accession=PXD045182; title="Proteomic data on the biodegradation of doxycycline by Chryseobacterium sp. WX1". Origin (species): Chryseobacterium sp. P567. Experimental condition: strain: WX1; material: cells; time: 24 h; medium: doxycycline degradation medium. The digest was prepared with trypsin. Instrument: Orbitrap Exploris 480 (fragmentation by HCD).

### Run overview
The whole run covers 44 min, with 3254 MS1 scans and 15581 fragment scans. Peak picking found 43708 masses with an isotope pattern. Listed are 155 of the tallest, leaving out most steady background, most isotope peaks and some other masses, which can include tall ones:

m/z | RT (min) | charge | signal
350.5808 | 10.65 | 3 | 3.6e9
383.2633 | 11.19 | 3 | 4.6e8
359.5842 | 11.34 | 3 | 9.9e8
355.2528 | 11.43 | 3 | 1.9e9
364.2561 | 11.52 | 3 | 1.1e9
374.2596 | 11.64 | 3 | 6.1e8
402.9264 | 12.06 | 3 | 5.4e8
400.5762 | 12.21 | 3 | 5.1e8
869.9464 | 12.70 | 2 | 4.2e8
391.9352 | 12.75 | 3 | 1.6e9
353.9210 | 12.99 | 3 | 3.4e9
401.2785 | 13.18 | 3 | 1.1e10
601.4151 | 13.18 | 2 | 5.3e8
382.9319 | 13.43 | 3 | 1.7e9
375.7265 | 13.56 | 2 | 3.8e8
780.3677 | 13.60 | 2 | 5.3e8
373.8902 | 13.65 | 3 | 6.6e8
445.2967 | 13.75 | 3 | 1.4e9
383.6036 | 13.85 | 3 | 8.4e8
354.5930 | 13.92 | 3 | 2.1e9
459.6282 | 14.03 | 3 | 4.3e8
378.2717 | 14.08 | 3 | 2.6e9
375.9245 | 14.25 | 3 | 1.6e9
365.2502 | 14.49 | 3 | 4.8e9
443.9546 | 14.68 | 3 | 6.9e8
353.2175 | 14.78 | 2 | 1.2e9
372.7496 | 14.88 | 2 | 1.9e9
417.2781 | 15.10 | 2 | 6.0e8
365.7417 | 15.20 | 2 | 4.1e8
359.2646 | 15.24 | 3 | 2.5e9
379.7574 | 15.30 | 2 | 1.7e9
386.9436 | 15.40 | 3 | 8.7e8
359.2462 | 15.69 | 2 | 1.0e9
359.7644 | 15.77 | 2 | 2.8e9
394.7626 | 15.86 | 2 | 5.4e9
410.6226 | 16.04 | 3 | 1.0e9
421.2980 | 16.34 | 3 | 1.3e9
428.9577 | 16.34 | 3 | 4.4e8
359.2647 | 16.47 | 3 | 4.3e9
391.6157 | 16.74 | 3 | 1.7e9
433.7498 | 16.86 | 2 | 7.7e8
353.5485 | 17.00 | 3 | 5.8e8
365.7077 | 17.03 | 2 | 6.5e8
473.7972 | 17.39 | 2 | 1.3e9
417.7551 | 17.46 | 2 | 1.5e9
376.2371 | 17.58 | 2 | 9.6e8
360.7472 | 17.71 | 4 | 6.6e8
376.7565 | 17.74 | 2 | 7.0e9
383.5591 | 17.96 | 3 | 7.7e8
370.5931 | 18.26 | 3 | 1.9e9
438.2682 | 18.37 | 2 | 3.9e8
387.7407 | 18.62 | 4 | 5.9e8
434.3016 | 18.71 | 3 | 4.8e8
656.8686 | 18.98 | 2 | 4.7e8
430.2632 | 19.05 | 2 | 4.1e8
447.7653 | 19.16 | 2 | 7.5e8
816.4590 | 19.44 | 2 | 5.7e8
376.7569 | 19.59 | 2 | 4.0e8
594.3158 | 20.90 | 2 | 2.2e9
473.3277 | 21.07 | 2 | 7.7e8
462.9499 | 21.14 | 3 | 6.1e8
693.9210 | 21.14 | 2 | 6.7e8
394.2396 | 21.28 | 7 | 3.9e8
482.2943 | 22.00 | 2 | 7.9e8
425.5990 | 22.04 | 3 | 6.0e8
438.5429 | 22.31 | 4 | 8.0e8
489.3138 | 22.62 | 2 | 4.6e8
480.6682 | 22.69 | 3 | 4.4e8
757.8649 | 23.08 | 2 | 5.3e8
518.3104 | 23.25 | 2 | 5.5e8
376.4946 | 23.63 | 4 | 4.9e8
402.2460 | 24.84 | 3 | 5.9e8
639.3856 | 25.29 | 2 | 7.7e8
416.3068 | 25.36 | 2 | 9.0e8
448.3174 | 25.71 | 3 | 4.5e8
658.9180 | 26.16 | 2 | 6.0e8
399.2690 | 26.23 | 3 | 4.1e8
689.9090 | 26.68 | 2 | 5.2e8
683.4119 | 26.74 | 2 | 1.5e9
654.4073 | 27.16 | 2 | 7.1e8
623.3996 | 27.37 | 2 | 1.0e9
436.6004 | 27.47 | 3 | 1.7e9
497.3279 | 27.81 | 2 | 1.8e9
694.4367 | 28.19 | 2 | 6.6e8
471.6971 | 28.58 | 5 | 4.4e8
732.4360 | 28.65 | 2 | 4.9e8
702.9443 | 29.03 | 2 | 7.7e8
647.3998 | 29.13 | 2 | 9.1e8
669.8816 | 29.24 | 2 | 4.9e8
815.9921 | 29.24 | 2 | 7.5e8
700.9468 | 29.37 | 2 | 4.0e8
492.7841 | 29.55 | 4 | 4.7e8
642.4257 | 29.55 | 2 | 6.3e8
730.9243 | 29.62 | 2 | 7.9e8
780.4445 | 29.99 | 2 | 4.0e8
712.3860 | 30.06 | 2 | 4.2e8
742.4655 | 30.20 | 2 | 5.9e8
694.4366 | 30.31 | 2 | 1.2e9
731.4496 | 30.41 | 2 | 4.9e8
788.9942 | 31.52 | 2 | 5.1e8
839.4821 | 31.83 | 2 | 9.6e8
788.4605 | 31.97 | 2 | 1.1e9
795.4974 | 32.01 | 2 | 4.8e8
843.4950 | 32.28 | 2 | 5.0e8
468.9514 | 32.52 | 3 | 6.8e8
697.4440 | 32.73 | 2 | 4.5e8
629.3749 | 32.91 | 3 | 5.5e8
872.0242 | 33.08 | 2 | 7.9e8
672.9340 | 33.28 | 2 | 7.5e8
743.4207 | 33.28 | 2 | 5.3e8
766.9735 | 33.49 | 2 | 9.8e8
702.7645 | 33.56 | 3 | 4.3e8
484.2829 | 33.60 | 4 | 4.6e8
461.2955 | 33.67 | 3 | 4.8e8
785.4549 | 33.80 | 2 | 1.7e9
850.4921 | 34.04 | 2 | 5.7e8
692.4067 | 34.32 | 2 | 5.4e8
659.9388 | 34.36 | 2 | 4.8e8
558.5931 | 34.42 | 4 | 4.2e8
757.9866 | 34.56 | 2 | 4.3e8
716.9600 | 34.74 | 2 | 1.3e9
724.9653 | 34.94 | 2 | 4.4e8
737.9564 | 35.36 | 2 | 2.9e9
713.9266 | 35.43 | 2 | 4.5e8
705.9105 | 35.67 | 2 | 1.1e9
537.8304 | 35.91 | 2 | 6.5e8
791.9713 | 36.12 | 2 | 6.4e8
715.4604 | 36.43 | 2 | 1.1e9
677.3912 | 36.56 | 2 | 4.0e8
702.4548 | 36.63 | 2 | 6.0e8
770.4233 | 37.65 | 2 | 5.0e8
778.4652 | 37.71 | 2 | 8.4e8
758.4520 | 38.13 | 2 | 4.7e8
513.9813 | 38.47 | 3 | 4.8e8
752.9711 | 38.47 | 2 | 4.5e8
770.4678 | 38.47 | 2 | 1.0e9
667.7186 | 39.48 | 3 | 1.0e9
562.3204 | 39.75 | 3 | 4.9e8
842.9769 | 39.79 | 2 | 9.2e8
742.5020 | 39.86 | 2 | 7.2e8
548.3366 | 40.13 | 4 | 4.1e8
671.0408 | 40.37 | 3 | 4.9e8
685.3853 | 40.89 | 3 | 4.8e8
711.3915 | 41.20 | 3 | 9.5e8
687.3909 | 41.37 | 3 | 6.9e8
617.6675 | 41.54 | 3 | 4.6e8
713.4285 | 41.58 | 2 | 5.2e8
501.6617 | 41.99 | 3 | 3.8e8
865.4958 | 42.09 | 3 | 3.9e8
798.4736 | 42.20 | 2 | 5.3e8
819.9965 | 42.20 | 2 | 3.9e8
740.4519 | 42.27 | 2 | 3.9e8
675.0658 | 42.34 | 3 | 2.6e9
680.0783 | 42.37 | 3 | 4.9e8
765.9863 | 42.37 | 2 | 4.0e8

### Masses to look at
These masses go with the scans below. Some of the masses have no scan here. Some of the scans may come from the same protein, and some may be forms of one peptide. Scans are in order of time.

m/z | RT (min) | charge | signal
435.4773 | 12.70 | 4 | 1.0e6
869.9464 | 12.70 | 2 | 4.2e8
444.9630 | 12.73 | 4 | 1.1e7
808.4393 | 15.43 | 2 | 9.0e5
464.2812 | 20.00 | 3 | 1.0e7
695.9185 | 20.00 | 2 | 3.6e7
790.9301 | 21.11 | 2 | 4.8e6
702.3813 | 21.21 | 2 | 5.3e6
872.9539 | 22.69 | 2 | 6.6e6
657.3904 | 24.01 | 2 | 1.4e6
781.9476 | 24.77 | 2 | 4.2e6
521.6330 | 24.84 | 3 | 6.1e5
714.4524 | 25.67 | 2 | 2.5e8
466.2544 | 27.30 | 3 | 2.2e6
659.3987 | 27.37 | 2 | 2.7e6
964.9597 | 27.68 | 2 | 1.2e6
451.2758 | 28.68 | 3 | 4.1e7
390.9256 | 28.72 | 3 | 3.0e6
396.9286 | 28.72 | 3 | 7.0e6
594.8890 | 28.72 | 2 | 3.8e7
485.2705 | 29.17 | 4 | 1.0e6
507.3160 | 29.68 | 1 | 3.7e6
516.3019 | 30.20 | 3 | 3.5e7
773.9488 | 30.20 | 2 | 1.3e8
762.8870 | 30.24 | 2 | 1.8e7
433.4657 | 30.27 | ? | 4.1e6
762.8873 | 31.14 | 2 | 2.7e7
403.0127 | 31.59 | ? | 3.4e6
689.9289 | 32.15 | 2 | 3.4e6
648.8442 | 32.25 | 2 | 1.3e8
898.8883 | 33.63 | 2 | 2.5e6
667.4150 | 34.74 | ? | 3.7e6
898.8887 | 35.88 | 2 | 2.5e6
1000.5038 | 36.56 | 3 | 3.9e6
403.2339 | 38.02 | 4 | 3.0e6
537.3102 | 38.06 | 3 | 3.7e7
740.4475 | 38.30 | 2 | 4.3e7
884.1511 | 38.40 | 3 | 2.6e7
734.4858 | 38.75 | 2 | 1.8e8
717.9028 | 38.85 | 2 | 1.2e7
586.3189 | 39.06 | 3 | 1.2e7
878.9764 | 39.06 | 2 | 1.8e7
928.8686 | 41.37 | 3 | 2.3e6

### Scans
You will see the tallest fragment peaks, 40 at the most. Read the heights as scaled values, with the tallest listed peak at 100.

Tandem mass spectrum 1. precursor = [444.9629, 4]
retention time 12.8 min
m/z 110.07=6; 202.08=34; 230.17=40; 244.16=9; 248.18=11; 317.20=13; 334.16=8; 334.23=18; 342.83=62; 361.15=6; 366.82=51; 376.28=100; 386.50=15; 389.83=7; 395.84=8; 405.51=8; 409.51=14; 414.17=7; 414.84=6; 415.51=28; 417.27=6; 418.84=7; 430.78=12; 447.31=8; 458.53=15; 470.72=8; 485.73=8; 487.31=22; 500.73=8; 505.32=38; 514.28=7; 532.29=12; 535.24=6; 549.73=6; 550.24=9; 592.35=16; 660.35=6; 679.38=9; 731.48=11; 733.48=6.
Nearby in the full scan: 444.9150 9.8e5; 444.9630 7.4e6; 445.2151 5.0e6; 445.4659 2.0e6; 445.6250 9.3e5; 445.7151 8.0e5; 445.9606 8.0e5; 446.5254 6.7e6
Rank 1: [TMT6plex]-SQSQEVGDSSEK[TMT6plex], carrying a calcium ion in place of two protons (+37.947 Da) at an undetermined site [90%]
Interpreted peaks:
ion	m/z
whole tag	230.17
y2-H2O(2+)	244.16
b1	317.20
y1	376.28
a2	417.27
y7-H2O(2+)	485.73
y2-H2O	487.31
y2	505.32
b3-H2O	514.28
b3	532.29
y8-H2O(2+)	550.24
y3	592.35
b4	660.35
y4	679.38

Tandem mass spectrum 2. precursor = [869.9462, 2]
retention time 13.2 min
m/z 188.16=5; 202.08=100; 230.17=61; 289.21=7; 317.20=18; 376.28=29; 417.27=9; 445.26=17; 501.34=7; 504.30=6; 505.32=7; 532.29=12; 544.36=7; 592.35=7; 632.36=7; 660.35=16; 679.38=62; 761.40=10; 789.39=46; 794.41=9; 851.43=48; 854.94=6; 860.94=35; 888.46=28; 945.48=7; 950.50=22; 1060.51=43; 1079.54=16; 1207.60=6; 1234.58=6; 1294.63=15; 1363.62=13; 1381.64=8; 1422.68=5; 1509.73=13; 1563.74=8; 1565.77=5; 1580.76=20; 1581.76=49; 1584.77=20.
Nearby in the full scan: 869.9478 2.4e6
Against scan 1, this peptide measures about 37.94 Da lighter. Recurring here: scan 1's b1, b3, b4, y1, y2, y3 and y4.
Rank 1: [TMT6plex]-SQSQEVGDSSEK[TMT6plex] [99%]
Interpreted peaks:
ion	m/z
whole tag	230.17
a1	289.21
b1	317.20
y1	376.28
a2	417.27
b2	445.26
a3	504.30
y2	505.32
b3	532.29
y3	592.35
a4	632.36
b4	660.35
y4	679.38
a5	761.40
b5	789.39
y5	794.41
y6	851.43
prec-H2O(2+)	860.94
b6	888.46
b7	945.48
y7	950.50
b8	1060.51
y8	1079.54
y9	1207.60
b10	1234.58
y10	1294.63
b11	1363.62
y11	1422.68

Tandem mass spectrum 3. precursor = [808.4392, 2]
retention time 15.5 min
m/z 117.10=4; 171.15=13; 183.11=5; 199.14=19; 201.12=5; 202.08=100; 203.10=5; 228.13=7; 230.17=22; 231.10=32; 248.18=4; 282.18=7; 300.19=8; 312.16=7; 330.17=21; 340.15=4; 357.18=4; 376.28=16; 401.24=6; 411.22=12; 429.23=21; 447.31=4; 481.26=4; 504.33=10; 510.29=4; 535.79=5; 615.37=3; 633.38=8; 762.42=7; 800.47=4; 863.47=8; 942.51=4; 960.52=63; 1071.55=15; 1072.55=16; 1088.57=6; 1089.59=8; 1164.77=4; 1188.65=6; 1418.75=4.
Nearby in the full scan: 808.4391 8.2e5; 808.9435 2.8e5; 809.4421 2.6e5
Rank 1: VVTEVQPTEEQK[TMT6plex] [99%]
Interpreted peaks:
ion	m/z
a2	171.15
internal-VT-H2O	183.11
b2	199.14
internal-VT	201.12
internal-TE-CO	203.10
internal-VQ	228.13
whole tag	230.17
internal-TE	231.10
b3-H2O	282.18
b3	300.19
internal-VTE-H2O	312.16
internal-VTE	330.17
internal-EVQ	357.18
y1	376.28
a4	401.24
b4-H2O	411.22
b4	429.23
y2	504.33
b5-H2O	510.29
y7-H2O(2+)	535.79
y3-H2O	615.37
y3	633.38
y4	762.42
y5	863.47
y6-H2O	942.51
y6	960.52
y7-NH3	1071.55
y7-NH3 13C	1072.55
y7	1088.57
y7 13C	1089.59

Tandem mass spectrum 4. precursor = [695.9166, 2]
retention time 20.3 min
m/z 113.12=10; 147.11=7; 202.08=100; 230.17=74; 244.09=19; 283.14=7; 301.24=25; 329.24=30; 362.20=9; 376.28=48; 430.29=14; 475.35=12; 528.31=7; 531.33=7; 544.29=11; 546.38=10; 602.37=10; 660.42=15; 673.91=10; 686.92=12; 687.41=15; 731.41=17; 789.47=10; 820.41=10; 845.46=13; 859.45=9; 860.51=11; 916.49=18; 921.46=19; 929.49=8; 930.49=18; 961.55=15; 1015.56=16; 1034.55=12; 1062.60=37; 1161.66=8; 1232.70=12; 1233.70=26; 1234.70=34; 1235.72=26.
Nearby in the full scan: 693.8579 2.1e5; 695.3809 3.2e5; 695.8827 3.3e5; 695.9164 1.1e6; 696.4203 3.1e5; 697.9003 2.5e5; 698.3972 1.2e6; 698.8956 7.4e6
Rank 1: [TMT6plex]-VTTAENAVK[TMT6plex] [99%]
Interpreted peaks:
ion	m/z
whole tag	230.17
internal-EN	244.09
a1	301.24
b1	329.24
y1	376.28
b2	430.29
y2	475.35
b3	531.33
y3	546.38
b4	602.37
y4	660.42
prec-H2O(2+)	686.92
prec-NH3(2+)	687.41
b5	731.41
y5	789.47
b6	845.46
y6	860.51
b7	916.49
y7	961.55
b8	1015.56
y8	1062.60

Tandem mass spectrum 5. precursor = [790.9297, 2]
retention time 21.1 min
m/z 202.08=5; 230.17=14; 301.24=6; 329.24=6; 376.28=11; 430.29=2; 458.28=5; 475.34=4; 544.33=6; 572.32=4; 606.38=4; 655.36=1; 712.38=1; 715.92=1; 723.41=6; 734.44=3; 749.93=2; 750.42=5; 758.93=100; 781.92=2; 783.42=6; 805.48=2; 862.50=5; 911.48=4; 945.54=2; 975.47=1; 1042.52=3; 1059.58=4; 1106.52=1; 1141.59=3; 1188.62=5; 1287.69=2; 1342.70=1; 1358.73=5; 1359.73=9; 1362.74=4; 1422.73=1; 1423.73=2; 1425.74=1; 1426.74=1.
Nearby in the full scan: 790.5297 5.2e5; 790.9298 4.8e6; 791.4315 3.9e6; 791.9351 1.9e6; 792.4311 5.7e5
Rank 1: [TMT6plex]-VENM[Oxidation]GAQMVK[TMT6plex] [99%]
Interpreted peaks:
ion	m/z
whole tag	230.17
a1	301.24
b1	329.24
y1	376.28
a2	430.29
b2	458.28
y2	475.34
a3	544.33
b3	572.32
y3	606.38
b4-CH4SO	655.36
b5-CH4SO	712.38
y4	734.44
prec-CH4SO(2+)	758.93
prec-H2O(2+)	781.92
b6-CH4SO	783.42
y5	805.48
y6	862.50
b7-CH4SO	911.48
y7-CH4SO	945.54
b7	975.47
b8-CH4SO	1042.52
y8-CH4SO	1059.58
b8	1106.52
b9-CH4SO	1141.59
y9-CH4SO	1188.62

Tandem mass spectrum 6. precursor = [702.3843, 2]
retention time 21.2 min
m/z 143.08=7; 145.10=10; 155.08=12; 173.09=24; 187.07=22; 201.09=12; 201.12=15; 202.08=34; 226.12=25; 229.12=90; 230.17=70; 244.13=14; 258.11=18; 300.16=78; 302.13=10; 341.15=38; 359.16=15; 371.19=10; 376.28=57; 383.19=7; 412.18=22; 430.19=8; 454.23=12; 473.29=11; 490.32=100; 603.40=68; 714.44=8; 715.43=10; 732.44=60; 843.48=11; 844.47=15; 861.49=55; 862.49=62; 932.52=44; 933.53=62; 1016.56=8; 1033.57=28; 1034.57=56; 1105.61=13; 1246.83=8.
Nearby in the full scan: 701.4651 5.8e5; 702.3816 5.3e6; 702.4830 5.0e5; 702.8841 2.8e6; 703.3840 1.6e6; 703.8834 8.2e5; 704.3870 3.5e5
Rank 1: IDAATAEELNK[TMT6plex] [99%]
Interpreted peaks:
ion	m/z
internal-AA	143.08
internal-AT-CO	145.10
internal-AT-H2O	155.08
internal-AT	173.09
internal-DA	187.07
internal-AE	201.09
a2	201.12
internal-AAT-H2O	226.12
b2	229.12
whole tag	230.17
internal-AAT	244.13
internal-DAA	258.11
b3	300.16
internal-TAE	302.13
internal-DAAT	359.16
b4	371.19
y1	376.28
b5-H2O	454.23
y2-NH3	473.29
y2	490.32
y3	603.40
y4-H2O	714.44
y4	732.44
y5-H2O	843.48
y5	861.49
y6	932.52
y7	1033.57

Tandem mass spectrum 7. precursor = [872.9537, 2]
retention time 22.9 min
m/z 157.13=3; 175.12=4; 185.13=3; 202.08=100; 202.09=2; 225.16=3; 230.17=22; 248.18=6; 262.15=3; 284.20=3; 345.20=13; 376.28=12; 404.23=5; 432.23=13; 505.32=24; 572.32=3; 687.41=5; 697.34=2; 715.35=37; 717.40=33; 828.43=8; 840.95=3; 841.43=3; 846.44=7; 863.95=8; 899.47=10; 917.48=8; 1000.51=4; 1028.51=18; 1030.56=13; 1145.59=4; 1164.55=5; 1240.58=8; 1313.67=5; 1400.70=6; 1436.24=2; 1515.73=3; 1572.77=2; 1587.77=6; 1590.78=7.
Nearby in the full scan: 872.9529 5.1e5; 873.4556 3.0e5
Rank 1: [TMT6plex]-DSPADIAEPDEK[TMT6plex] [99%]
Interpreted peaks:
ion	m/z
internal-IA-CO	157.13
internal-IA	185.13
whole tag	230.17
b1	345.20
y1	376.28
a2	404.23
b2	432.23
y2	505.32
b5-H2O	697.34
b5	715.35
y4	717.40
b6	828.43
y5	846.44
prec-H2O(2+)	863.95
b7	899.47
y6	917.48
a8	1000.51
b8	1028.51
y7	1030.56
y8	1145.59
b10	1240.58
y10	1313.67
y11	1400.70

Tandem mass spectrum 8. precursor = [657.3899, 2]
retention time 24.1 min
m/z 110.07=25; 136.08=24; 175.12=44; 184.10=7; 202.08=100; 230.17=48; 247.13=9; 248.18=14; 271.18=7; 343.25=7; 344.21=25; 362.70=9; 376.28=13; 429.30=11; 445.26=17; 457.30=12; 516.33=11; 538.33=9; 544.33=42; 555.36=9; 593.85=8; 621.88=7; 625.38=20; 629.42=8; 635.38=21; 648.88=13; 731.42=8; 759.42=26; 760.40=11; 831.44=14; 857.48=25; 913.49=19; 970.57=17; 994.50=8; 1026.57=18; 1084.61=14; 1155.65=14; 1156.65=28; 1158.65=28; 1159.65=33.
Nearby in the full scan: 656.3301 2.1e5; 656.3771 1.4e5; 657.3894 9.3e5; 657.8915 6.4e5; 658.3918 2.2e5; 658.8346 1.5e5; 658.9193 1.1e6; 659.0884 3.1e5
Rank 1: [TMT6plex]-NISNTPGLIR [99%]
Interpreted peaks:
ion	m/z
y1	175.12
whole tag	230.17
y2-NH3	271.18
b1	344.21
a2	429.30
b2	457.30
a3	516.33
y5-NH3	538.33
b3	544.33
y5	555.36
prec-NH3(2+)	648.88
a5	731.42
b5	759.42
y8	857.48
b7	913.49
y9	970.57
b8	1026.57

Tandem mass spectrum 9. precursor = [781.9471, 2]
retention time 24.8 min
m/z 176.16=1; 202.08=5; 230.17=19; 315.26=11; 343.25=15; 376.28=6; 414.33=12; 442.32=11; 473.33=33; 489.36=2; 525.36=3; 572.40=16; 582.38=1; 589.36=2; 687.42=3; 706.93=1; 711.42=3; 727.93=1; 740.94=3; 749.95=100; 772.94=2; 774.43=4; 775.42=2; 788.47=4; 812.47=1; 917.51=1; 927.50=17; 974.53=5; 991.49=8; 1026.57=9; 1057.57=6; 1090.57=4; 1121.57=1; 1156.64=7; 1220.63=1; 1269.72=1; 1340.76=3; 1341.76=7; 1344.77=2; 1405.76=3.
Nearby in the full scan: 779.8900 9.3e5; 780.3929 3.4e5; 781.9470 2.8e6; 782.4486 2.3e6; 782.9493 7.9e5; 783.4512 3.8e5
Rank 1: [TMT6plex]-IVM[Oxidation]GETDVPK[TMT6plex] [99%]
Interpreted peaks:
ion	m/z
whole tag	230.17
a1	315.26
b1	343.25
y1	376.28
a2	414.33
b2	442.32
y2	473.33
b3-CH4SO	525.36
y3	572.40
b4-CH4SO	582.38
b3	589.36
y4	687.42
b5-CH4SO	711.42
prec-CH4SO(2+)	749.95
prec-H2O(2+)	772.94
b5	775.42
y5	788.47
b6-CH4SO	812.47
y6	917.51
b7-CH4SO	927.50
y7	974.53
b7	991.49
b8-CH4SO	1026.57
y8-CH4SO	1057.57
b8	1090.57
y8	1121.57
y9-CH4SO	1156.64
y9	1220.63

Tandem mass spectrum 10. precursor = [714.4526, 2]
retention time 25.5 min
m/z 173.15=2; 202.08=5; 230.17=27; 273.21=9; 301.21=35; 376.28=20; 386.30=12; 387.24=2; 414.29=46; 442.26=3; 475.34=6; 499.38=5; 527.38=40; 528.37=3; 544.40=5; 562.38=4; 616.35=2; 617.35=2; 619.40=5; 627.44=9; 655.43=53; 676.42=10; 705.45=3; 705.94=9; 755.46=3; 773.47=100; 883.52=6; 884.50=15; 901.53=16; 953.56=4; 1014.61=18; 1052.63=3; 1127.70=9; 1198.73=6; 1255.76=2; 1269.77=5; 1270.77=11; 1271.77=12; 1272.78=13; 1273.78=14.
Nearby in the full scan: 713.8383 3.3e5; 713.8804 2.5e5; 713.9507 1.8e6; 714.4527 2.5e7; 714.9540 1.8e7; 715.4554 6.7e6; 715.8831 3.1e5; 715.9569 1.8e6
Rank 1: [TMT6plex]-AIIQPGGSVK[TMT6plex] [99%]
Interpreted peaks:
ion	m/z
whole tag	230.17
a1	273.21
b1	301.21
y1	376.28
a2	386.30
y6(2+)	387.24
b2	414.29
y7-H2O(2+)	442.26
y2	475.34
a3	499.38
b3	527.38
y3	562.38
y4	619.40
a4	627.44
b4	655.43
y5	676.42
prec-H2O(2+)	705.45
prec-NH3(2+)	705.94
y6-H2O	755.46
y6	773.47
y7-H2O	883.52
y7-NH3	884.50
y7	901.53
b8	953.56
y8	1014.61
b9	1052.63
y9	1127.70

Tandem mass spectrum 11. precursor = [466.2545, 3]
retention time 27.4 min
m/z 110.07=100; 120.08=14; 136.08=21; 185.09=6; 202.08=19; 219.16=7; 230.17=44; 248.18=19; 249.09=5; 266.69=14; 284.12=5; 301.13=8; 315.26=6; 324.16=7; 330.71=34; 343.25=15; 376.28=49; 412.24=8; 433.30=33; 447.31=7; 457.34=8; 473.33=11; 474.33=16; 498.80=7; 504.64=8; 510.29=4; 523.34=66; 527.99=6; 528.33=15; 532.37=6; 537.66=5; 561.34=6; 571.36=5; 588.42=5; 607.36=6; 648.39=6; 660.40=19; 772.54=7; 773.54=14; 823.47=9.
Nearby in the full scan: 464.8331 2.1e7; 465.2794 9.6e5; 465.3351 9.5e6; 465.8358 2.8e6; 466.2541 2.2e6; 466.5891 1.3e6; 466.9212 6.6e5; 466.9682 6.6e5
Rank 1: M[Oxidation]EALIYHFK[TMT6plex] [98%]
Interpreted peaks:
ion	m/z
immonium H	110.07
immonium F	120.08
immonium Y	136.08
whole tag	230.17
a2	249.09
b3-CH4SO	284.12
internal-YH	301.13
y3(2+)	330.71
y1	376.28
y4(2+)	412.24
b5-CH4SO	510.29
y2	523.34
y3	660.40
y4	823.47

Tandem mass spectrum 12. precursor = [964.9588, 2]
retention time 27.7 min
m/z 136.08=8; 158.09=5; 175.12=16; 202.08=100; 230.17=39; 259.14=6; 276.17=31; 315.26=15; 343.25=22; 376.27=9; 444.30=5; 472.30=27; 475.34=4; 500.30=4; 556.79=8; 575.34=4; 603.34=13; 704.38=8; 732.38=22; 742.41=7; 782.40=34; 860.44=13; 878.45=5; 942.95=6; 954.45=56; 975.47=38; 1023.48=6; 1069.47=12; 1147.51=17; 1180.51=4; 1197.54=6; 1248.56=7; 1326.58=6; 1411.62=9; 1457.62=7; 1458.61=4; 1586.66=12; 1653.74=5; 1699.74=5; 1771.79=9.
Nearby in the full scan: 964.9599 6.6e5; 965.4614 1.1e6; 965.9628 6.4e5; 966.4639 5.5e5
Rank 1: [TMT6plex]-IEMEQN[Deamidated]GDTYIETR [50%]; else [TMT6plex]-LEMEQN[Deamidated]GDTYIETR [50%]
Interpreted peaks (best match):
ion	m/z
immonium Y	136.08
y1-NH3	158.09
y1	175.12
whole tag	230.17
y2-NH3	259.14
y2	276.17
a1	315.26
b1	343.25
a2	444.30
b2	472.30
a3	575.34
b3	603.34
a4	704.38
b4	732.38
y6	782.40
b5	860.44
y8	954.45
b6	975.47
y9	1069.47
b8	1147.51
y10-NH3	1180.51
y10	1197.54
b9	1248.56
y11	1326.58
b10	1411.62
y12	1457.62
y13	1586.66
b12	1653.74

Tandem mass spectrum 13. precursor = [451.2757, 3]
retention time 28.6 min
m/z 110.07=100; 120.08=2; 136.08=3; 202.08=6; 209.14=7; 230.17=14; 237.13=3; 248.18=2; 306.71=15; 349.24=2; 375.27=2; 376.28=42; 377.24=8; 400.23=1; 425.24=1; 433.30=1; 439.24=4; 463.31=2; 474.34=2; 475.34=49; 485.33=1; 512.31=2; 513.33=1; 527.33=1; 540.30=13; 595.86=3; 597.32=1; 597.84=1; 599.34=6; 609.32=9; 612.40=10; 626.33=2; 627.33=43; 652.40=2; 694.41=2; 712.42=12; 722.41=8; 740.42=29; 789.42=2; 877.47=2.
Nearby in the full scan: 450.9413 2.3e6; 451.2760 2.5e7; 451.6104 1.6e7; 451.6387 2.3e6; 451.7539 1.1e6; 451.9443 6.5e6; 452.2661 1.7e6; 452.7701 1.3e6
Rank 1: [TMT6plex]-FYSLHVK[TMT6plex] [99%]
Interpreted peaks:
ion	m/z
immonium H	110.07
immonium F	120.08
immonium Y	136.08
internal-HV-CO	209.14
whole tag	230.17
internal-HV	237.13
y3(2+)	306.71
a1	349.24
y1	376.28
b1	377.24
b5(2+)	439.24
y2	475.34
a2	512.31
b2	540.30
a3	599.34
b3-H2O	609.32
y3	612.40
b3	627.33
a4	712.42
b4-H2O	722.41
b4	740.42
b5	877.47

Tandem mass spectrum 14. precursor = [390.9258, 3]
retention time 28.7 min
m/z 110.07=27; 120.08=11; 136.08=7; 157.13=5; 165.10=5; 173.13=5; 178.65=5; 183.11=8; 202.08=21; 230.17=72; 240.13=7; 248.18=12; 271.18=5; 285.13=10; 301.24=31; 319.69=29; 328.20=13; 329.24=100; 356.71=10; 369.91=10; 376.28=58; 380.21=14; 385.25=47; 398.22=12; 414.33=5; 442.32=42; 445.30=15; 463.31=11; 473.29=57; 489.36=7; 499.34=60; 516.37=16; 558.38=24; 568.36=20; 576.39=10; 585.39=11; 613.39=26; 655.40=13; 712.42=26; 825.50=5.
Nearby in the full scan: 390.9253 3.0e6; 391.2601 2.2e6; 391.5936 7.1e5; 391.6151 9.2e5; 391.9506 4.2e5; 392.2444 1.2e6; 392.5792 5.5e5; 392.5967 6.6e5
Rank 1: [TMT6plex]-VLGNLS[Dehydrated]K[TMT6plex] [85%]
Interpreted peaks:
ion	m/z
internal-LS[Dehydrated]-H2O	165.10
internal-LS[Dehydrated]	183.11
whole tag	230.17
y3-NH3(2+)	271.18
a1	301.24
y4-NH3(2+)	328.20
b1	329.24
y5-NH3(2+)	356.71
y1	376.28
prec-NH3(3+)	385.25
a2	414.33
b2	442.32
y2	445.30
b3	499.34
y3	558.38
a4	585.39
b4	613.39
y4-NH3	655.40
y5-NH3	712.42
y6-NH3	825.50

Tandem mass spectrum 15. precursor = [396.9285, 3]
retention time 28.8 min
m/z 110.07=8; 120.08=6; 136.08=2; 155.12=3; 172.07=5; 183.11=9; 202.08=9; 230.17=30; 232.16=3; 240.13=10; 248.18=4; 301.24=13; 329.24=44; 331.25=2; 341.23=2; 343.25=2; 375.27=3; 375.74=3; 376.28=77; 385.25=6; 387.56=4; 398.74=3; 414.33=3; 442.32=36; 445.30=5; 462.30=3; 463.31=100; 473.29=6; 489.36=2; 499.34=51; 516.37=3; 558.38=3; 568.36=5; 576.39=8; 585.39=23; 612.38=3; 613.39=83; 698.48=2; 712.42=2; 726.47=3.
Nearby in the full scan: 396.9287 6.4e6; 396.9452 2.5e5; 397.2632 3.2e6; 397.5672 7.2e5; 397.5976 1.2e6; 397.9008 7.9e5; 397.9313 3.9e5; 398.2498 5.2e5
Relative to scan 14, this peptide measures about 18.01 Da heavier. Shared peaks include scan 14's b1, b2, b3, b4 and y1. Shifted by that mass: scan 14's y2 to 463.31, y3 to 576.39.
Rank 1: [TMT6plex]-VLGNLSK[TMT6plex] [99%]
Interpreted peaks:
ion	m/z
internal-GN	172.07
whole tag	230.17
y2(2+)	232.16
a1	301.24
b1	329.24
y1	376.28
a2	414.33
b2	442.32
y2-H2O	445.30
y2	463.31
b3	499.34
y3-H2O	558.38
y3	576.39
a4	585.39
b4	613.39
a5	698.48
b5	726.47

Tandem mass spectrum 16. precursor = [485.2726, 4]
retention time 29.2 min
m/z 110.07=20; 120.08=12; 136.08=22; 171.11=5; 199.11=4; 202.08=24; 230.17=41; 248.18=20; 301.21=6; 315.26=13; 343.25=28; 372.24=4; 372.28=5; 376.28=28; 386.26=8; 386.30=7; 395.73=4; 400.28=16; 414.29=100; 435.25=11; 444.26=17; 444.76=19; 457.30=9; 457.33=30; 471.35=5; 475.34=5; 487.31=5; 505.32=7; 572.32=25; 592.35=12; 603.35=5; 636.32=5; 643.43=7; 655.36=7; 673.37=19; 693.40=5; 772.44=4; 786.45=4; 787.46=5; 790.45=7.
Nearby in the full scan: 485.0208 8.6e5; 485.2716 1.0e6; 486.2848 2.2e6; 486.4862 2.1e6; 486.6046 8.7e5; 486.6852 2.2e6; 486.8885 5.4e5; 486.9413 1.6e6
Rank 1: [TMT6plex]-INDTIYTPPTSEK[TMT6plex] picked at isotope +1 [99%]
Interpreted peaks:
ion	m/z
immonium Y	136.08
whole tag	230.17
a1	315.26
b1	343.25
y1	376.28
y5(2+)	395.73
y6-H2O(2+)	435.25
y6(2+)	444.26
y6(2+) 13C	444.76
b2	457.30
y2-H2O	487.31
y2	505.32
b3	572.32
y3	592.35
b4-H2O	655.36
b4	673.37
y4	693.40
y5-H2O	772.44
b5	786.45
b5 13C	787.46
y5	790.45

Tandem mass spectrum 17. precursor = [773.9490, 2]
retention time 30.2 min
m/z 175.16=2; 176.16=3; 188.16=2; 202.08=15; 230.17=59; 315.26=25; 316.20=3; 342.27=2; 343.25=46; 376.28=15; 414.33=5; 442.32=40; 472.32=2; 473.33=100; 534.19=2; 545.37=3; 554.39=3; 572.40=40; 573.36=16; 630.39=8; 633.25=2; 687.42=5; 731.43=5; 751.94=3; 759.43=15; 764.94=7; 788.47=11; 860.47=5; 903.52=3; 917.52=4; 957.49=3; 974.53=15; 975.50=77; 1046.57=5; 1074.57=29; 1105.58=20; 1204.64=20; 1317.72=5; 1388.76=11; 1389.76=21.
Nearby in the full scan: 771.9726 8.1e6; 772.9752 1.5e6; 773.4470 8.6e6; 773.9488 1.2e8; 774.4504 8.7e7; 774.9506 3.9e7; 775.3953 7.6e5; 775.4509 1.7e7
Relative to scan 9, the neutral mass is about 16.00 Da lighter. Recurring here: that scan's b2, y1, y2, y3, y4, y5, y6 and y7. Moved by the same mass: that scan's b3 to 573.36, b5 to 759.43, b7 to 975.50, b8 to 1074.57, y8 to 1105.58.
Rank 1: [TMT6plex]-IVMGETDVPK[TMT6plex] [99%]
Interpreted peaks:
ion	m/z
whole tag	230.17
a1	315.26
b1	343.25
y1	376.28
a2	414.33
b2	442.32
y2	473.33
a3	545.37
y3-H2O	554.39
y3	572.40
b3	573.36
b4	630.39
y4	687.42
a5	731.43
b5	759.43
prec-H2O(2+)	764.94
y5	788.47
b6	860.47
y6	917.52
b7-H2O	957.49
y7	974.53
b7	975.50
a8	1046.57
b8	1074.57
y8	1105.58
y9	1204.64

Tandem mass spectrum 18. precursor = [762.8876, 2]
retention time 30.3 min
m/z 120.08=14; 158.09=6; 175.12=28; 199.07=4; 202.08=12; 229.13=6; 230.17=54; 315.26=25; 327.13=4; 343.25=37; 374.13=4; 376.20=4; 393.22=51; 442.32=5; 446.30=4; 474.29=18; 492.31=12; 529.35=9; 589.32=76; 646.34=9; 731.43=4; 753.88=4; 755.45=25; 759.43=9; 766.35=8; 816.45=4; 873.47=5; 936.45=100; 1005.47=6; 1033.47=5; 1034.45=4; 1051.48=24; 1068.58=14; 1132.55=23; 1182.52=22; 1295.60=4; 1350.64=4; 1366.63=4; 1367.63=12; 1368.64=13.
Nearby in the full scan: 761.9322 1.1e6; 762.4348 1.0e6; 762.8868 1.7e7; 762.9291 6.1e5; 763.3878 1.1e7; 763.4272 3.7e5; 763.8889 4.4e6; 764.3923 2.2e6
Rank 1: [TMT6plex]-IMN[Deamidated]GIGGSGDFAR [99%]
Interpreted peaks:
ion	m/z
immonium F	120.08
y1-NH3	158.09
y1	175.12
y2-NH3	229.13
whole tag	230.17
a1	315.26
b1	343.25
y3-NH3	376.20
y3	393.22
a2	446.30
b2	474.29
b3	589.32
b4	646.34
a5	731.43
prec-H2O(2+)	753.88
b5	759.43
y8	766.35
b6	816.45
b7	873.47
y10	936.45
y11-H2O	1033.47
y11-NH3	1034.45
y11	1051.48
b10	1132.55
y12	1182.52

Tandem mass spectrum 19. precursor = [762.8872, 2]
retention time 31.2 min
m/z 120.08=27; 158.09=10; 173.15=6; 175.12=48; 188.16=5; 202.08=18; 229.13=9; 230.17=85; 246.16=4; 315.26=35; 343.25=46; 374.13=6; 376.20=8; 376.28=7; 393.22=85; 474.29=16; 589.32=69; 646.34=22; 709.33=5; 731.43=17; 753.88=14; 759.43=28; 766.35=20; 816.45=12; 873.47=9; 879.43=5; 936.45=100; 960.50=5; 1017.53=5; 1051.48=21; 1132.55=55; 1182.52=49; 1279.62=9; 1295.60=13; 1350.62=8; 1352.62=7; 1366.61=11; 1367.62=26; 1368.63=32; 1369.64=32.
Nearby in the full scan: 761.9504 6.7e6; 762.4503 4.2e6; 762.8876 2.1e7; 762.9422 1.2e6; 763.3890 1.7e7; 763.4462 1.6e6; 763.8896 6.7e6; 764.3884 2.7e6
Same precursor as scan 18. The peaks in common include that scan's b7, b10, y1, y3, y8, y10, y11 and y12.
Rank 1: [TMT6plex]-IMN[Deamidated]GIGGSGDFAR [99%]
Interpreted peaks:
ion	m/z
immonium F	120.08
y1-NH3	158.09
y1	175.12
y2-NH3	229.13
whole tag	230.17
y2	246.16
a1	315.26
b1	343.25
y3-NH3	376.20
y3	393.22
b2	474.29
b3	589.32
b4	646.34
y7	709.33
a5	731.43
prec-H2O(2+)	753.88
b5	759.43
y8	766.35
b6	816.45
b7	873.47
y9	879.43
y10	936.45
b8	960.50
b9	1017.53
y11	1051.48
b10	1132.55
y12	1182.52
b11	1279.62

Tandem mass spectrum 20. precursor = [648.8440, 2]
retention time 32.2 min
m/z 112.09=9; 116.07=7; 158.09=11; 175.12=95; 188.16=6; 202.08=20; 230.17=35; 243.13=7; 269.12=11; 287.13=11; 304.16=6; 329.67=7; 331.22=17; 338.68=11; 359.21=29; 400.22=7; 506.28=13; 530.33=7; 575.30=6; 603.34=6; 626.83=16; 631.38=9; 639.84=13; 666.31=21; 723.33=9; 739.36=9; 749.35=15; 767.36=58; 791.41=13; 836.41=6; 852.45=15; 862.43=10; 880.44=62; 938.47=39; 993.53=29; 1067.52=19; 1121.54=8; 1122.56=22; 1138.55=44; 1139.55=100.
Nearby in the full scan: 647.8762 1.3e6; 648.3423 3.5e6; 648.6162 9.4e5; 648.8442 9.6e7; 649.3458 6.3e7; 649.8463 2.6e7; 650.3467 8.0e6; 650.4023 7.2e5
Rank 1: [TMT6plex]-EFC[Carbamidomethyl]TLLER [99%]
Interpreted peaks:
ion	m/z
immonium R-NH3	112.09
y1-NH3	158.09
y1	175.12
whole tag	230.17
internal-LE	243.13
y2-NH3	287.13
y2	304.16
a1	331.22
b1	359.21
y3-NH3	400.22
b2	506.28
y4	530.33
y5	631.38
prec-H2O(2+)	639.84
b3	666.31
a4	739.36
b4-H2O	749.35
b4	767.36
y6	791.41
a5	852.45
b5-H2O	862.43
b5	880.44
y7	938.47
b6	993.53
b7	1122.56

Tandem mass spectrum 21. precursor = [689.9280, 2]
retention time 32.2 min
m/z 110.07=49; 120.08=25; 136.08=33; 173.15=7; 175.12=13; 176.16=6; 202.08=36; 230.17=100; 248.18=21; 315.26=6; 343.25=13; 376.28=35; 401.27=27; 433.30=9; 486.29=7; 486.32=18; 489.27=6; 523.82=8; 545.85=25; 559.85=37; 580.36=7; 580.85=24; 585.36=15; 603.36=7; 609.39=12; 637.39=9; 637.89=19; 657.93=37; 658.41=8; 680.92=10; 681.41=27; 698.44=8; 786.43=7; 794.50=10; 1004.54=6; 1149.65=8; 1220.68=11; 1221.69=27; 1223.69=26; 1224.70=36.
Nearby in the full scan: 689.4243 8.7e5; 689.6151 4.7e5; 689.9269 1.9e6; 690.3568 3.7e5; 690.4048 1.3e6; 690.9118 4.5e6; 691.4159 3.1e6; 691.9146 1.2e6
Rank 1: [TMT6plex]-ANAVLTGFK[TMT6plex] [99%]
Interpreted peaks:
ion	m/z
immonium F	120.08
whole tag	230.17
y1	376.28
b3	486.29
y3	580.36
b4	585.36
prec-H2O(2+)	680.92
y4	681.41
b5	698.44
y5	794.50

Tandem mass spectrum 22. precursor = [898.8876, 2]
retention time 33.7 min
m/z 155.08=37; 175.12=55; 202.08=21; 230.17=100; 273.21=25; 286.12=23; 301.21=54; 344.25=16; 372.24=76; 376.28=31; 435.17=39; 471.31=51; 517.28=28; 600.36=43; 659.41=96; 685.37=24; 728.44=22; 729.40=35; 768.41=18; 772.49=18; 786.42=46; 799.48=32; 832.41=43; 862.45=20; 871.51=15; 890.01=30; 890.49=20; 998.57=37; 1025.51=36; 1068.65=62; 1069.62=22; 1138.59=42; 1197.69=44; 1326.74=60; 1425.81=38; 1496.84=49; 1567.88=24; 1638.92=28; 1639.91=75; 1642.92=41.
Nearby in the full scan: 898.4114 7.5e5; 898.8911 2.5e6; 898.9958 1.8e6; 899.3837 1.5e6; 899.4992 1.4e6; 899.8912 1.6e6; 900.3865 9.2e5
Rank 1: [TMT6plex]-SAEPAM[Oxidation]PMGGGMPGMM [75%]
Interpreted peaks:
ion	m/z
whole tag	230.17
y4	435.17
b3	517.28
b5	685.37
b6-CH4SO	768.41
b6	832.41

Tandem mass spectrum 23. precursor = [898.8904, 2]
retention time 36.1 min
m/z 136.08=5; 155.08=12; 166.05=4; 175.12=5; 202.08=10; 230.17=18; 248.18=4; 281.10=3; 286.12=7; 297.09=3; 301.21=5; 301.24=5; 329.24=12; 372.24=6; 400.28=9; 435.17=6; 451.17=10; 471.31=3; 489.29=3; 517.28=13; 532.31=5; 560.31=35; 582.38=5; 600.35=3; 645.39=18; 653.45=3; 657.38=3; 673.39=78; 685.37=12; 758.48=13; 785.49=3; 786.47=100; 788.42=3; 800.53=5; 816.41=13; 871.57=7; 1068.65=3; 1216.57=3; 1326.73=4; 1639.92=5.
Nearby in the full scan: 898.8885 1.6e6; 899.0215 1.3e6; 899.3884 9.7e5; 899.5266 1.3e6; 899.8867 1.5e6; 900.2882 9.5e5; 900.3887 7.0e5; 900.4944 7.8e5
Rank 1: [TMT6plex]-SAEPAMPMGGGMPGMM[Oxidation] [30%]; else [TMT6plex]-SAEPAMPMGGGM[Oxidation]PGMM [20%]; else [TMT6plex]-SAEPAMPM[Oxidation]GGGMPGMM [20%]; else [TMT6plex]-SAEPAMPMGGGMPGM[Oxidation]M [10%]
Interpreted peaks (best match):
ion	m/z
y1	166.05
whole tag	230.17
y2	297.09
y4	451.17
a3	489.29
b3	517.28
a5	657.38
b5	685.37
a6	788.42
b6	816.41

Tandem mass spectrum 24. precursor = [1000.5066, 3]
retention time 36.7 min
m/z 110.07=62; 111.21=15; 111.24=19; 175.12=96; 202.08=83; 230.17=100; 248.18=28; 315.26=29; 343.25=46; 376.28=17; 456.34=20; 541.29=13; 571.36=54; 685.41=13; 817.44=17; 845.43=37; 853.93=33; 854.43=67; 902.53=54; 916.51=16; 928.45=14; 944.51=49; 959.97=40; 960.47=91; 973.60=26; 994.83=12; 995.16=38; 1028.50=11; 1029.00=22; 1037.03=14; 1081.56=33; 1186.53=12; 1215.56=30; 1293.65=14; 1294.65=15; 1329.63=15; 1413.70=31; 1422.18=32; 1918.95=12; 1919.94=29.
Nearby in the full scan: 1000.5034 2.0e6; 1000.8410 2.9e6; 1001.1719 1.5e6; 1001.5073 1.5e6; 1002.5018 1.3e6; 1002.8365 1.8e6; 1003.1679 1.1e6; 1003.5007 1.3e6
Rank 1: [TMT6plex]-IIDNC[Carbamidomethyl]VHPDYK[TMT6plex]EELQSYFDR [99%]
Interpreted peaks:
ion	m/z
immonium H	110.07
y1	175.12
whole tag	230.17
a1	315.26
b1	343.25
b2	456.34
b7(2+)	541.29
b3	571.36
b4	685.41
a5	817.44
b5	845.43
y11(2+)	853.93
y11(2+) 13C	854.43
a6	916.51
y7	928.45
b6	944.51
y13(2+)	959.97
prec-NH3(3+)	994.83
prec-NH3(3+) 13C	995.16
y14(2+)	1028.50
y14(2+) 13C	1029.00
b7	1081.56
y9	1186.53
b9	1293.65
b9 13C	1294.65
y13	1918.95

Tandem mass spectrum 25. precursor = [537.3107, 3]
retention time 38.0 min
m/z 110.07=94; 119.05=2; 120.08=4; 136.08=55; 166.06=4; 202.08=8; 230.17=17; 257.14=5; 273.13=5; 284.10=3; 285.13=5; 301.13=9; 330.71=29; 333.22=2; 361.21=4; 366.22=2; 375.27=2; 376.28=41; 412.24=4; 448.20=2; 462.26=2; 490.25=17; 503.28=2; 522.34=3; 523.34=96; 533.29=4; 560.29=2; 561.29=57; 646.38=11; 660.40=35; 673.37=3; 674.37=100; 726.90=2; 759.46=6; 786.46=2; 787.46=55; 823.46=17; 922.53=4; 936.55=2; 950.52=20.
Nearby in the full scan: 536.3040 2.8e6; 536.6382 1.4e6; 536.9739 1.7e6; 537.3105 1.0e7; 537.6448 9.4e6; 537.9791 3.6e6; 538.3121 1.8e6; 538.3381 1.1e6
Against scan 11, the neutral mass is about 213.17 Da heavier. Recurring here: that scan's y1, y2, y3, y3(2+), y4 and y4(2+).
Rank 1: [TMT6plex]-MEALIYHFK[TMT6plex] [99%]
Interpreted peaks:
ion	m/z
immonium H	110.07
immonium F	120.08
immonium Y	136.08
whole tag	230.17
internal-HF-CO	257.14
internal-YH-CO	273.13
internal-HF	285.13
internal-YH	301.13
y3(2+)	330.71
a1	333.22
b1	361.21
y1	376.28
y4(2+)	412.24
internal-YHF	448.20
a2	462.26
b2	490.25
y2	523.34
a3	533.29
b3	561.29
a4	646.38
y3	660.40
b4	674.37
a5	759.46
b5	787.46
y4	823.46
a6	922.53
y5	936.55
b6	950.52

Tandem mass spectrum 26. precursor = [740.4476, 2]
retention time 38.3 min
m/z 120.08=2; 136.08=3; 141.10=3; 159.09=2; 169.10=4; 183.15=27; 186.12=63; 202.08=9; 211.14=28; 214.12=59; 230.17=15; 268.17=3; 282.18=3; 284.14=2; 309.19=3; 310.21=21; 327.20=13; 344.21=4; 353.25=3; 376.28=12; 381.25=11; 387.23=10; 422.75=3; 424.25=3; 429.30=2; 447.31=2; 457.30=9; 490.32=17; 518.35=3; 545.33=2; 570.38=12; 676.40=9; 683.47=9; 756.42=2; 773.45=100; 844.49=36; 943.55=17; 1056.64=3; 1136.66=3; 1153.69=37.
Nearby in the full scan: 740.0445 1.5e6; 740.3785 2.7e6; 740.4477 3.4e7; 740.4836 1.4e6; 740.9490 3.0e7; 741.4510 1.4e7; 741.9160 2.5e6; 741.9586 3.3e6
Rank 1: NVIPIVAPWNK[TMT6plex] [99%]
Interpreted peaks:
ion	m/z
internal-AP-CO	141.10
immonium W	159.09
internal-AP	169.10
internal-IP-CO	183.15
a2	186.12
internal-IP	211.14
b2	214.12
whole tag	230.17
internal-VAP	268.17
internal-PW	284.14
b3-H2O	309.19
internal-VIP	310.21
b3	327.20
y1	376.28
internal-PIVA	381.25
y5(2+)	422.75
b4	424.25
y2	490.32
y3	676.40
y4-NH3	756.42
y4	773.45
y5	844.49
y6	943.55
y7	1056.64
y8-NH3	1136.66
y8	1153.69

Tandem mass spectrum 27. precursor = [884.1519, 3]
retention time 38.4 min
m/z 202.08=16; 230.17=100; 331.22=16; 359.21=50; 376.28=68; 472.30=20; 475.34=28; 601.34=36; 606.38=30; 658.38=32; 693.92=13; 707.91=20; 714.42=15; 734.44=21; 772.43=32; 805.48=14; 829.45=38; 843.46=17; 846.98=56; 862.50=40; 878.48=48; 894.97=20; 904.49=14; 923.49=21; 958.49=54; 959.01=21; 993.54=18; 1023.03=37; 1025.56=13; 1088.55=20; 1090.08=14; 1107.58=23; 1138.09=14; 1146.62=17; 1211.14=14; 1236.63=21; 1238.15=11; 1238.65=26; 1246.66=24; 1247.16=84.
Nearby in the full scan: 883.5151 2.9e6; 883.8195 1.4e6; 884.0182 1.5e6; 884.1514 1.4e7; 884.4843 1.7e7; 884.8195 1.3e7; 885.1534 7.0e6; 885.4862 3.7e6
Compared with scan 5, this peptide measures about 1069.59 Da heavier. Shared peaks include scan 5's y1, y2, y3, y4, y5 and y6.
Rank 1: [TMT6plex]-EIELEDK[TMT6plex]VENMGAQMVK[TMT6plex] [99%]
Interpreted peaks:
ion	m/z
whole tag	230.17
a1	331.22
b1	359.21
y1	376.28
b2	472.30
y2	475.34
b3	601.34
y3	606.38
b7(2+)	658.38
b8(2+)	707.91
b4	714.42
y4	734.44
b9(2+)	772.43
y5	805.48
b10(2+)	829.45
b5	843.46
y11(2+)	846.98
y6	862.50
prec-NH3(3+)	878.48
b11(2+)	894.97
y12(2+)	904.49
b12(2+)	923.49
b6	958.49
b13(2+)	959.01
y7	993.54
b14(2+)	1023.03
y14(2+)	1025.56
b15(2+)	1088.55
y15(2+)	1090.08
y8	1107.58
b16(2+)	1138.09
y16(2+)	1146.62
y9	1236.63

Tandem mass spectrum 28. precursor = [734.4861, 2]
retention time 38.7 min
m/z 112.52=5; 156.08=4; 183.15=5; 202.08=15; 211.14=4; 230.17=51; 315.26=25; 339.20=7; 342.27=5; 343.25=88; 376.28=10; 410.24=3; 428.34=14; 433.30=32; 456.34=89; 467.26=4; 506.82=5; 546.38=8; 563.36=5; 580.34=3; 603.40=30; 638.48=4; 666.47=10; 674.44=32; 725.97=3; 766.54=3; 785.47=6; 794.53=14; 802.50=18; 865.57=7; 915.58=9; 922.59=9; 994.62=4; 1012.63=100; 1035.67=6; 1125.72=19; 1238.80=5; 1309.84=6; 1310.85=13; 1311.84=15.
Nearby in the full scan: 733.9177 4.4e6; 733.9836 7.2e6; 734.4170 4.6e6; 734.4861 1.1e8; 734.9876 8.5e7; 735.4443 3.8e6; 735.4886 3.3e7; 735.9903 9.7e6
Rank 1: [TMT6plex]-LLPLQAGIGK[TMT6plex] [99%]
Interpreted peaks:
ion	m/z
internal-LP-CO	183.15
internal-LP	211.14
whole tag	230.17
a1	315.26
internal-PLQ	339.20
b1	343.25
y1	376.28
internal-PLQA	410.24
a2	428.34
y2	433.30
b2	456.34
internal-PLQAG	467.26
y8(2+)	506.82
y3	546.38
y9(2+)	563.36
internal-PLQAGI	580.34
y4	603.40
a4	638.48
b4	666.47
y5	674.44
prec-NH3(2+)	725.97
a5	766.54
y6-NH3	785.47
b5	794.53
y6	802.50
b6	865.57
y7	915.58
b7	922.59
y8	1012.63
b8	1035.67
y9	1125.72

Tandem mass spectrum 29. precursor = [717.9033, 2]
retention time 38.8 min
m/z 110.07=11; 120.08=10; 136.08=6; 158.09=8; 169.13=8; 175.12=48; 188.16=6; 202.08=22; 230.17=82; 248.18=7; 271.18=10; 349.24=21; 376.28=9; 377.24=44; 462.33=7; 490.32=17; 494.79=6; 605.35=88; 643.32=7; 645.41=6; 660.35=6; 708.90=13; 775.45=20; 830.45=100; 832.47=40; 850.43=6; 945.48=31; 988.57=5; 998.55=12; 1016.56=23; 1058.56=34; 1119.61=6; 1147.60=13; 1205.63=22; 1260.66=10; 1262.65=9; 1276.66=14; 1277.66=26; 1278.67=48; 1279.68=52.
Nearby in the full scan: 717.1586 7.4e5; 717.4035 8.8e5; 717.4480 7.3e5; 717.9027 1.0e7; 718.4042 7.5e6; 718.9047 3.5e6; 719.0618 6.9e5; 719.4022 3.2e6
Rank 1: [TMT6plex]-FIDIGGPSMLR [99%]
Interpreted peaks:
ion	m/z
immonium F	120.08
y1-NH3	158.09
y1	175.12
whole tag	230.17
y2-NH3	271.18
a1	349.24
b1	377.24
a2	462.33
b2	490.32
b3	605.35
y6-NH3	643.32
y6	660.35
prec-H2O(2+)	708.90
b5	775.45
y8	830.45
b6	832.47
y9	945.48
a8	988.57
b8-H2O	998.55
b8	1016.56
y10	1058.56
a9	1119.61
b9	1147.60

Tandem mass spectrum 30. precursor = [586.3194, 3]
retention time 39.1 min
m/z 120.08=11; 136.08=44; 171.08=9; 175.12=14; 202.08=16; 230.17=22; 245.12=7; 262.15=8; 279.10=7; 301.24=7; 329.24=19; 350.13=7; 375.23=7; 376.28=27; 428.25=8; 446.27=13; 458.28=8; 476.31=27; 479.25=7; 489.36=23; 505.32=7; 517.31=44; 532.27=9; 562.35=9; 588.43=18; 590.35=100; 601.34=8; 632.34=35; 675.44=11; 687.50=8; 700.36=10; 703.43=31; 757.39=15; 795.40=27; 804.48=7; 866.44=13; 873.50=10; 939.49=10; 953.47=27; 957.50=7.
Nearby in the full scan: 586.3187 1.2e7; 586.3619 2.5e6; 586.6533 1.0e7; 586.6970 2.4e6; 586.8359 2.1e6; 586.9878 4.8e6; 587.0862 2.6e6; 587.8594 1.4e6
Rank 1: [TMT6plex]-VFNLTSAYDAAISR [99%]
Interpreted peaks:
ion	m/z
immonium F	120.08
immonium Y	136.08
y1	175.12
whole tag	230.17
y2-NH3	245.12
y2	262.15
internal-YD	279.10
a1	301.24
b1	329.24
internal-AYD	350.13
y3	375.23
y4	446.27
b2	476.31
y5	517.31
a3	562.35
b3	590.35
y6	632.34
a4	675.44
b4	703.43
y7	795.40
b5	804.48
y8	866.44
b6-H2O	873.50
y9	953.47

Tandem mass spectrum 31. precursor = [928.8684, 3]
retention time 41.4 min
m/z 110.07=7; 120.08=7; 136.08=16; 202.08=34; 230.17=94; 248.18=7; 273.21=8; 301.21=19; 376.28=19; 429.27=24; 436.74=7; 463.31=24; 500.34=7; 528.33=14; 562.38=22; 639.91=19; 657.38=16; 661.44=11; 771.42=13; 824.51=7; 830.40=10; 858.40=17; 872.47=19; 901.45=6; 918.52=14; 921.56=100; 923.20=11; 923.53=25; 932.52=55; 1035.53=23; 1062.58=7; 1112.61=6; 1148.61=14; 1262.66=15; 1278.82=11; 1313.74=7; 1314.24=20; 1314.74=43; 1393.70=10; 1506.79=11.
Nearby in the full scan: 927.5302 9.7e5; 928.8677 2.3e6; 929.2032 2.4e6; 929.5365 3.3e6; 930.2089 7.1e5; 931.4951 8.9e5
Rank 1: [TMT6plex]-AQVENTYINMIK[TMT6plex]PYVVSK[TMT6plex] [99%]
Interpreted peaks:
ion	m/z
immonium Y	136.08
whole tag	230.17
a1	273.21
b1	301.21
y1	376.28
b2	429.27
y2	463.31
a3	500.34
b3	528.33
y3	562.38
y7(2+)	639.91
b4	657.38
y4	661.44
b5	771.42
y5	824.51
b6	872.47
y6	921.56
prec-NH3(3+)	923.20
prec-NH3(3+) 13C	923.53
b12(2+)	932.52
b7	1035.53
b14(2+)	1062.58
b8	1148.61
b9	1262.66
y7	1278.82
b10	1393.70
b11	1506.79

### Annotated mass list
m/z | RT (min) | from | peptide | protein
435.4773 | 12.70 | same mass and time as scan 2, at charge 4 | [TMT6plex]-SQSQEVGDSSEK[TMT6plex] | groL
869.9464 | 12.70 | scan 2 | [TMT6plex]-SQSQEVGDSSEK[TMT6plex] | groL
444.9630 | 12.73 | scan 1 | [TMT6plex]-SQSQEVGDSSEK[TMT6plex] and a calcium ion in place of two protons (+37.947 Da), position not fixed by the fragments | groL
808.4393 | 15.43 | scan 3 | VVTEVQPTEEQK[TMT6plex] | purH
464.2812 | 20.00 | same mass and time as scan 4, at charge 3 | [TMT6plex]-VTTAENAVK[TMT6plex] | Succinate CoA transferase (A0A411DQ81)
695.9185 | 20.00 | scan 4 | [TMT6plex]-VTTAENAVK[TMT6plex] | Succinate CoA transferase (A0A411DQ81)
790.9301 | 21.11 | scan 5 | [TMT6plex]-VENM[Oxidation]GAQMVK[TMT6plex] | groL
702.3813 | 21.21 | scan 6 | IDAATAEELNK[TMT6plex] | purH
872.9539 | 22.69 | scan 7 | [TMT6plex]-DSPADIAEPDEK[TMT6plex] | Succinate CoA transferase (A0A411DQ81)
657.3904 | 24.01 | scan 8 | [TMT6plex]-NISNTPGLIR | Succinate CoA transferase (A0A411DQ81)
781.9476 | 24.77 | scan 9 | [TMT6plex]-IVM[Oxidation]GETDVPK[TMT6plex] | nuoD
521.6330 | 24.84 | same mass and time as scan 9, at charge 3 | [TMT6plex]-IVM[Oxidation]GETDVPK[TMT6plex] | nuoD
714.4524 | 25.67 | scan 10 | [TMT6plex]-AIIQPGGSVK[TMT6plex] | purH
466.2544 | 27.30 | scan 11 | M[Oxidation]EALIYHFK[TMT6plex] | nuoD
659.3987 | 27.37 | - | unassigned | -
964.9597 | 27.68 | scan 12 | [TMT6plex]-IEMEQN[Deamidated]GDTYIETR (I or L uncertain) | purH
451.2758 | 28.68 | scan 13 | [TMT6plex]-FYSLHVK[TMT6plex] | DUF1015 domain-containing protein (A0A411DT80)
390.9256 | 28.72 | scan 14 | [TMT6plex]-VLGNLS[Dehydrated]K[TMT6plex] | Succinate CoA transferase (A0A411DQ81)
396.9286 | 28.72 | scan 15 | [TMT6plex]-VLGNLSK[TMT6plex] | Succinate CoA transferase (A0A411DQ81)
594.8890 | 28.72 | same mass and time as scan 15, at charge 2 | [TMT6plex]-VLGNLSK[TMT6plex] | Succinate CoA transferase (A0A411DQ81)
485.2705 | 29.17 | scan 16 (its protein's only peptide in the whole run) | [TMT6plex]-INDTIYTPPTSEK[TMT6plex] picked at isotope +1 | Branched-chain-amino-acid aminotransferase (A0A411DT64) (rests on one peptide)
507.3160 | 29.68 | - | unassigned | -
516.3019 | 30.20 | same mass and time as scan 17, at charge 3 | [TMT6plex]-IVMGETDVPK[TMT6plex] | nuoD
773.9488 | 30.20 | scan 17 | [TMT6plex]-IVMGETDVPK[TMT6plex] | nuoD
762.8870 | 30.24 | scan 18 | [TMT6plex]-IMN[Deamidated]GIGGSGDFAR | Succinate CoA transferase (A0A411DQ81)
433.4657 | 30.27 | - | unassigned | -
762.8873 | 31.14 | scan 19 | [TMT6plex]-IMN[Deamidated]GIGGSGDFAR | Succinate CoA transferase (A0A411DQ81)
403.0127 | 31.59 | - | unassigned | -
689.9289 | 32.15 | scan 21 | [TMT6plex]-ANAVLTGFK[TMT6plex] | Succinate CoA transferase (A0A411DQ81)
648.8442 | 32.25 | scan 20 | [TMT6plex]-EFC[Carbamidomethyl]TLLER | nuoD
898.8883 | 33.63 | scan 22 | [TMT6plex]-SAEPAM[Oxidation]PMGGGMPGMM (uncertain) | groL, if the peptide is right
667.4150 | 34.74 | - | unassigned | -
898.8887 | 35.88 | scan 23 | [TMT6plex]-SAEPAMPMGGGMPGMM[Oxidation] (only a guess) | groL, if the peptide is right
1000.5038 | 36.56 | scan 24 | [TMT6plex]-IIDNC[Carbamidomethyl]VHPDYK[TMT6plex]EELQSYFDR | Succinate CoA transferase (A0A411DQ81)
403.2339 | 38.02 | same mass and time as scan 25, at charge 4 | [TMT6plex]-MEALIYHFK[TMT6plex] | nuoD
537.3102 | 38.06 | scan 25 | [TMT6plex]-MEALIYHFK[TMT6plex] | nuoD
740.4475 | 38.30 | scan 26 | NVIPIVAPWNK[TMT6plex] | Succinate CoA transferase (A0A411DQ81)
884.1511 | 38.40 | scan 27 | [TMT6plex]-EIELEDK[TMT6plex]VENMGAQMVK[TMT6plex] | groL
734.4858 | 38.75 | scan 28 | [TMT6plex]-LLPLQAGIGK[TMT6plex] | Succinate CoA transferase (A0A411DQ81)
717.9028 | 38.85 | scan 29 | [TMT6plex]-FIDIGGPSMLR | purH
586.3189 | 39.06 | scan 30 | [TMT6plex]-VFNLTSAYDAAISR | purH
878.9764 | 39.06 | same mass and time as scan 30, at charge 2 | [TMT6plex]-VFNLTSAYDAAISR | purH
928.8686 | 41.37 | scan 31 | [TMT6plex]-AQVENTYINMIK[TMT6plex]PYVVSK[TMT6plex] | DUF1015 domain-containing protein (A0A411DT80)

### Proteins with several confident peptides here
- Scans 1, 2, 5 and 27: 3 peptides of Chaperonin GroEL (groL, A0A411DKB4, Chryseobacterium indologenes). These scans cover residues 58-74 and 132-143 of its 541 residues. Scans 22 and 23 may belong here too.
- Scans 3, 6, 10, 12, 29 and 30: 6 peptides of Bifunctional purine biosynthesis protein PurH (purH, A0A411DM61, Chryseobacterium indologenes). These scans cover residues 122-132, 155-168, 175-188, 309-319, 381-392 and 471-480 of its 505 residues.
- Scans 4, 7, 8, 14, 15, 18, 19, 21, 24, 26 and 28: 9 peptides of Succinate CoA transferase (EU348_15530, A0A411DQ81, Chryseobacterium indologenes). These scans cover residues 14-22, 187-197, 220-231, 256-265, 267-275, 320-326, 337-346, 375-387 and 446-465 of its 503 residues.
- Scans 9, 11, 17, 20 and 25: 3 peptides of NADH-quinone oxidoreductase subunit D (nuoD, A0A1N7NZT7, Chryseobacterium gambrini). These scans cover residues 201-208 and 319-337 of its 407 residues.
- Scans 13 and 31: 2 peptides of DUF1015 domain-containing protein (EU348_21265, A0A411DT80, Chryseobacterium indologenes). These scans cover residues 37-54 and 300-306 of its 414 residues.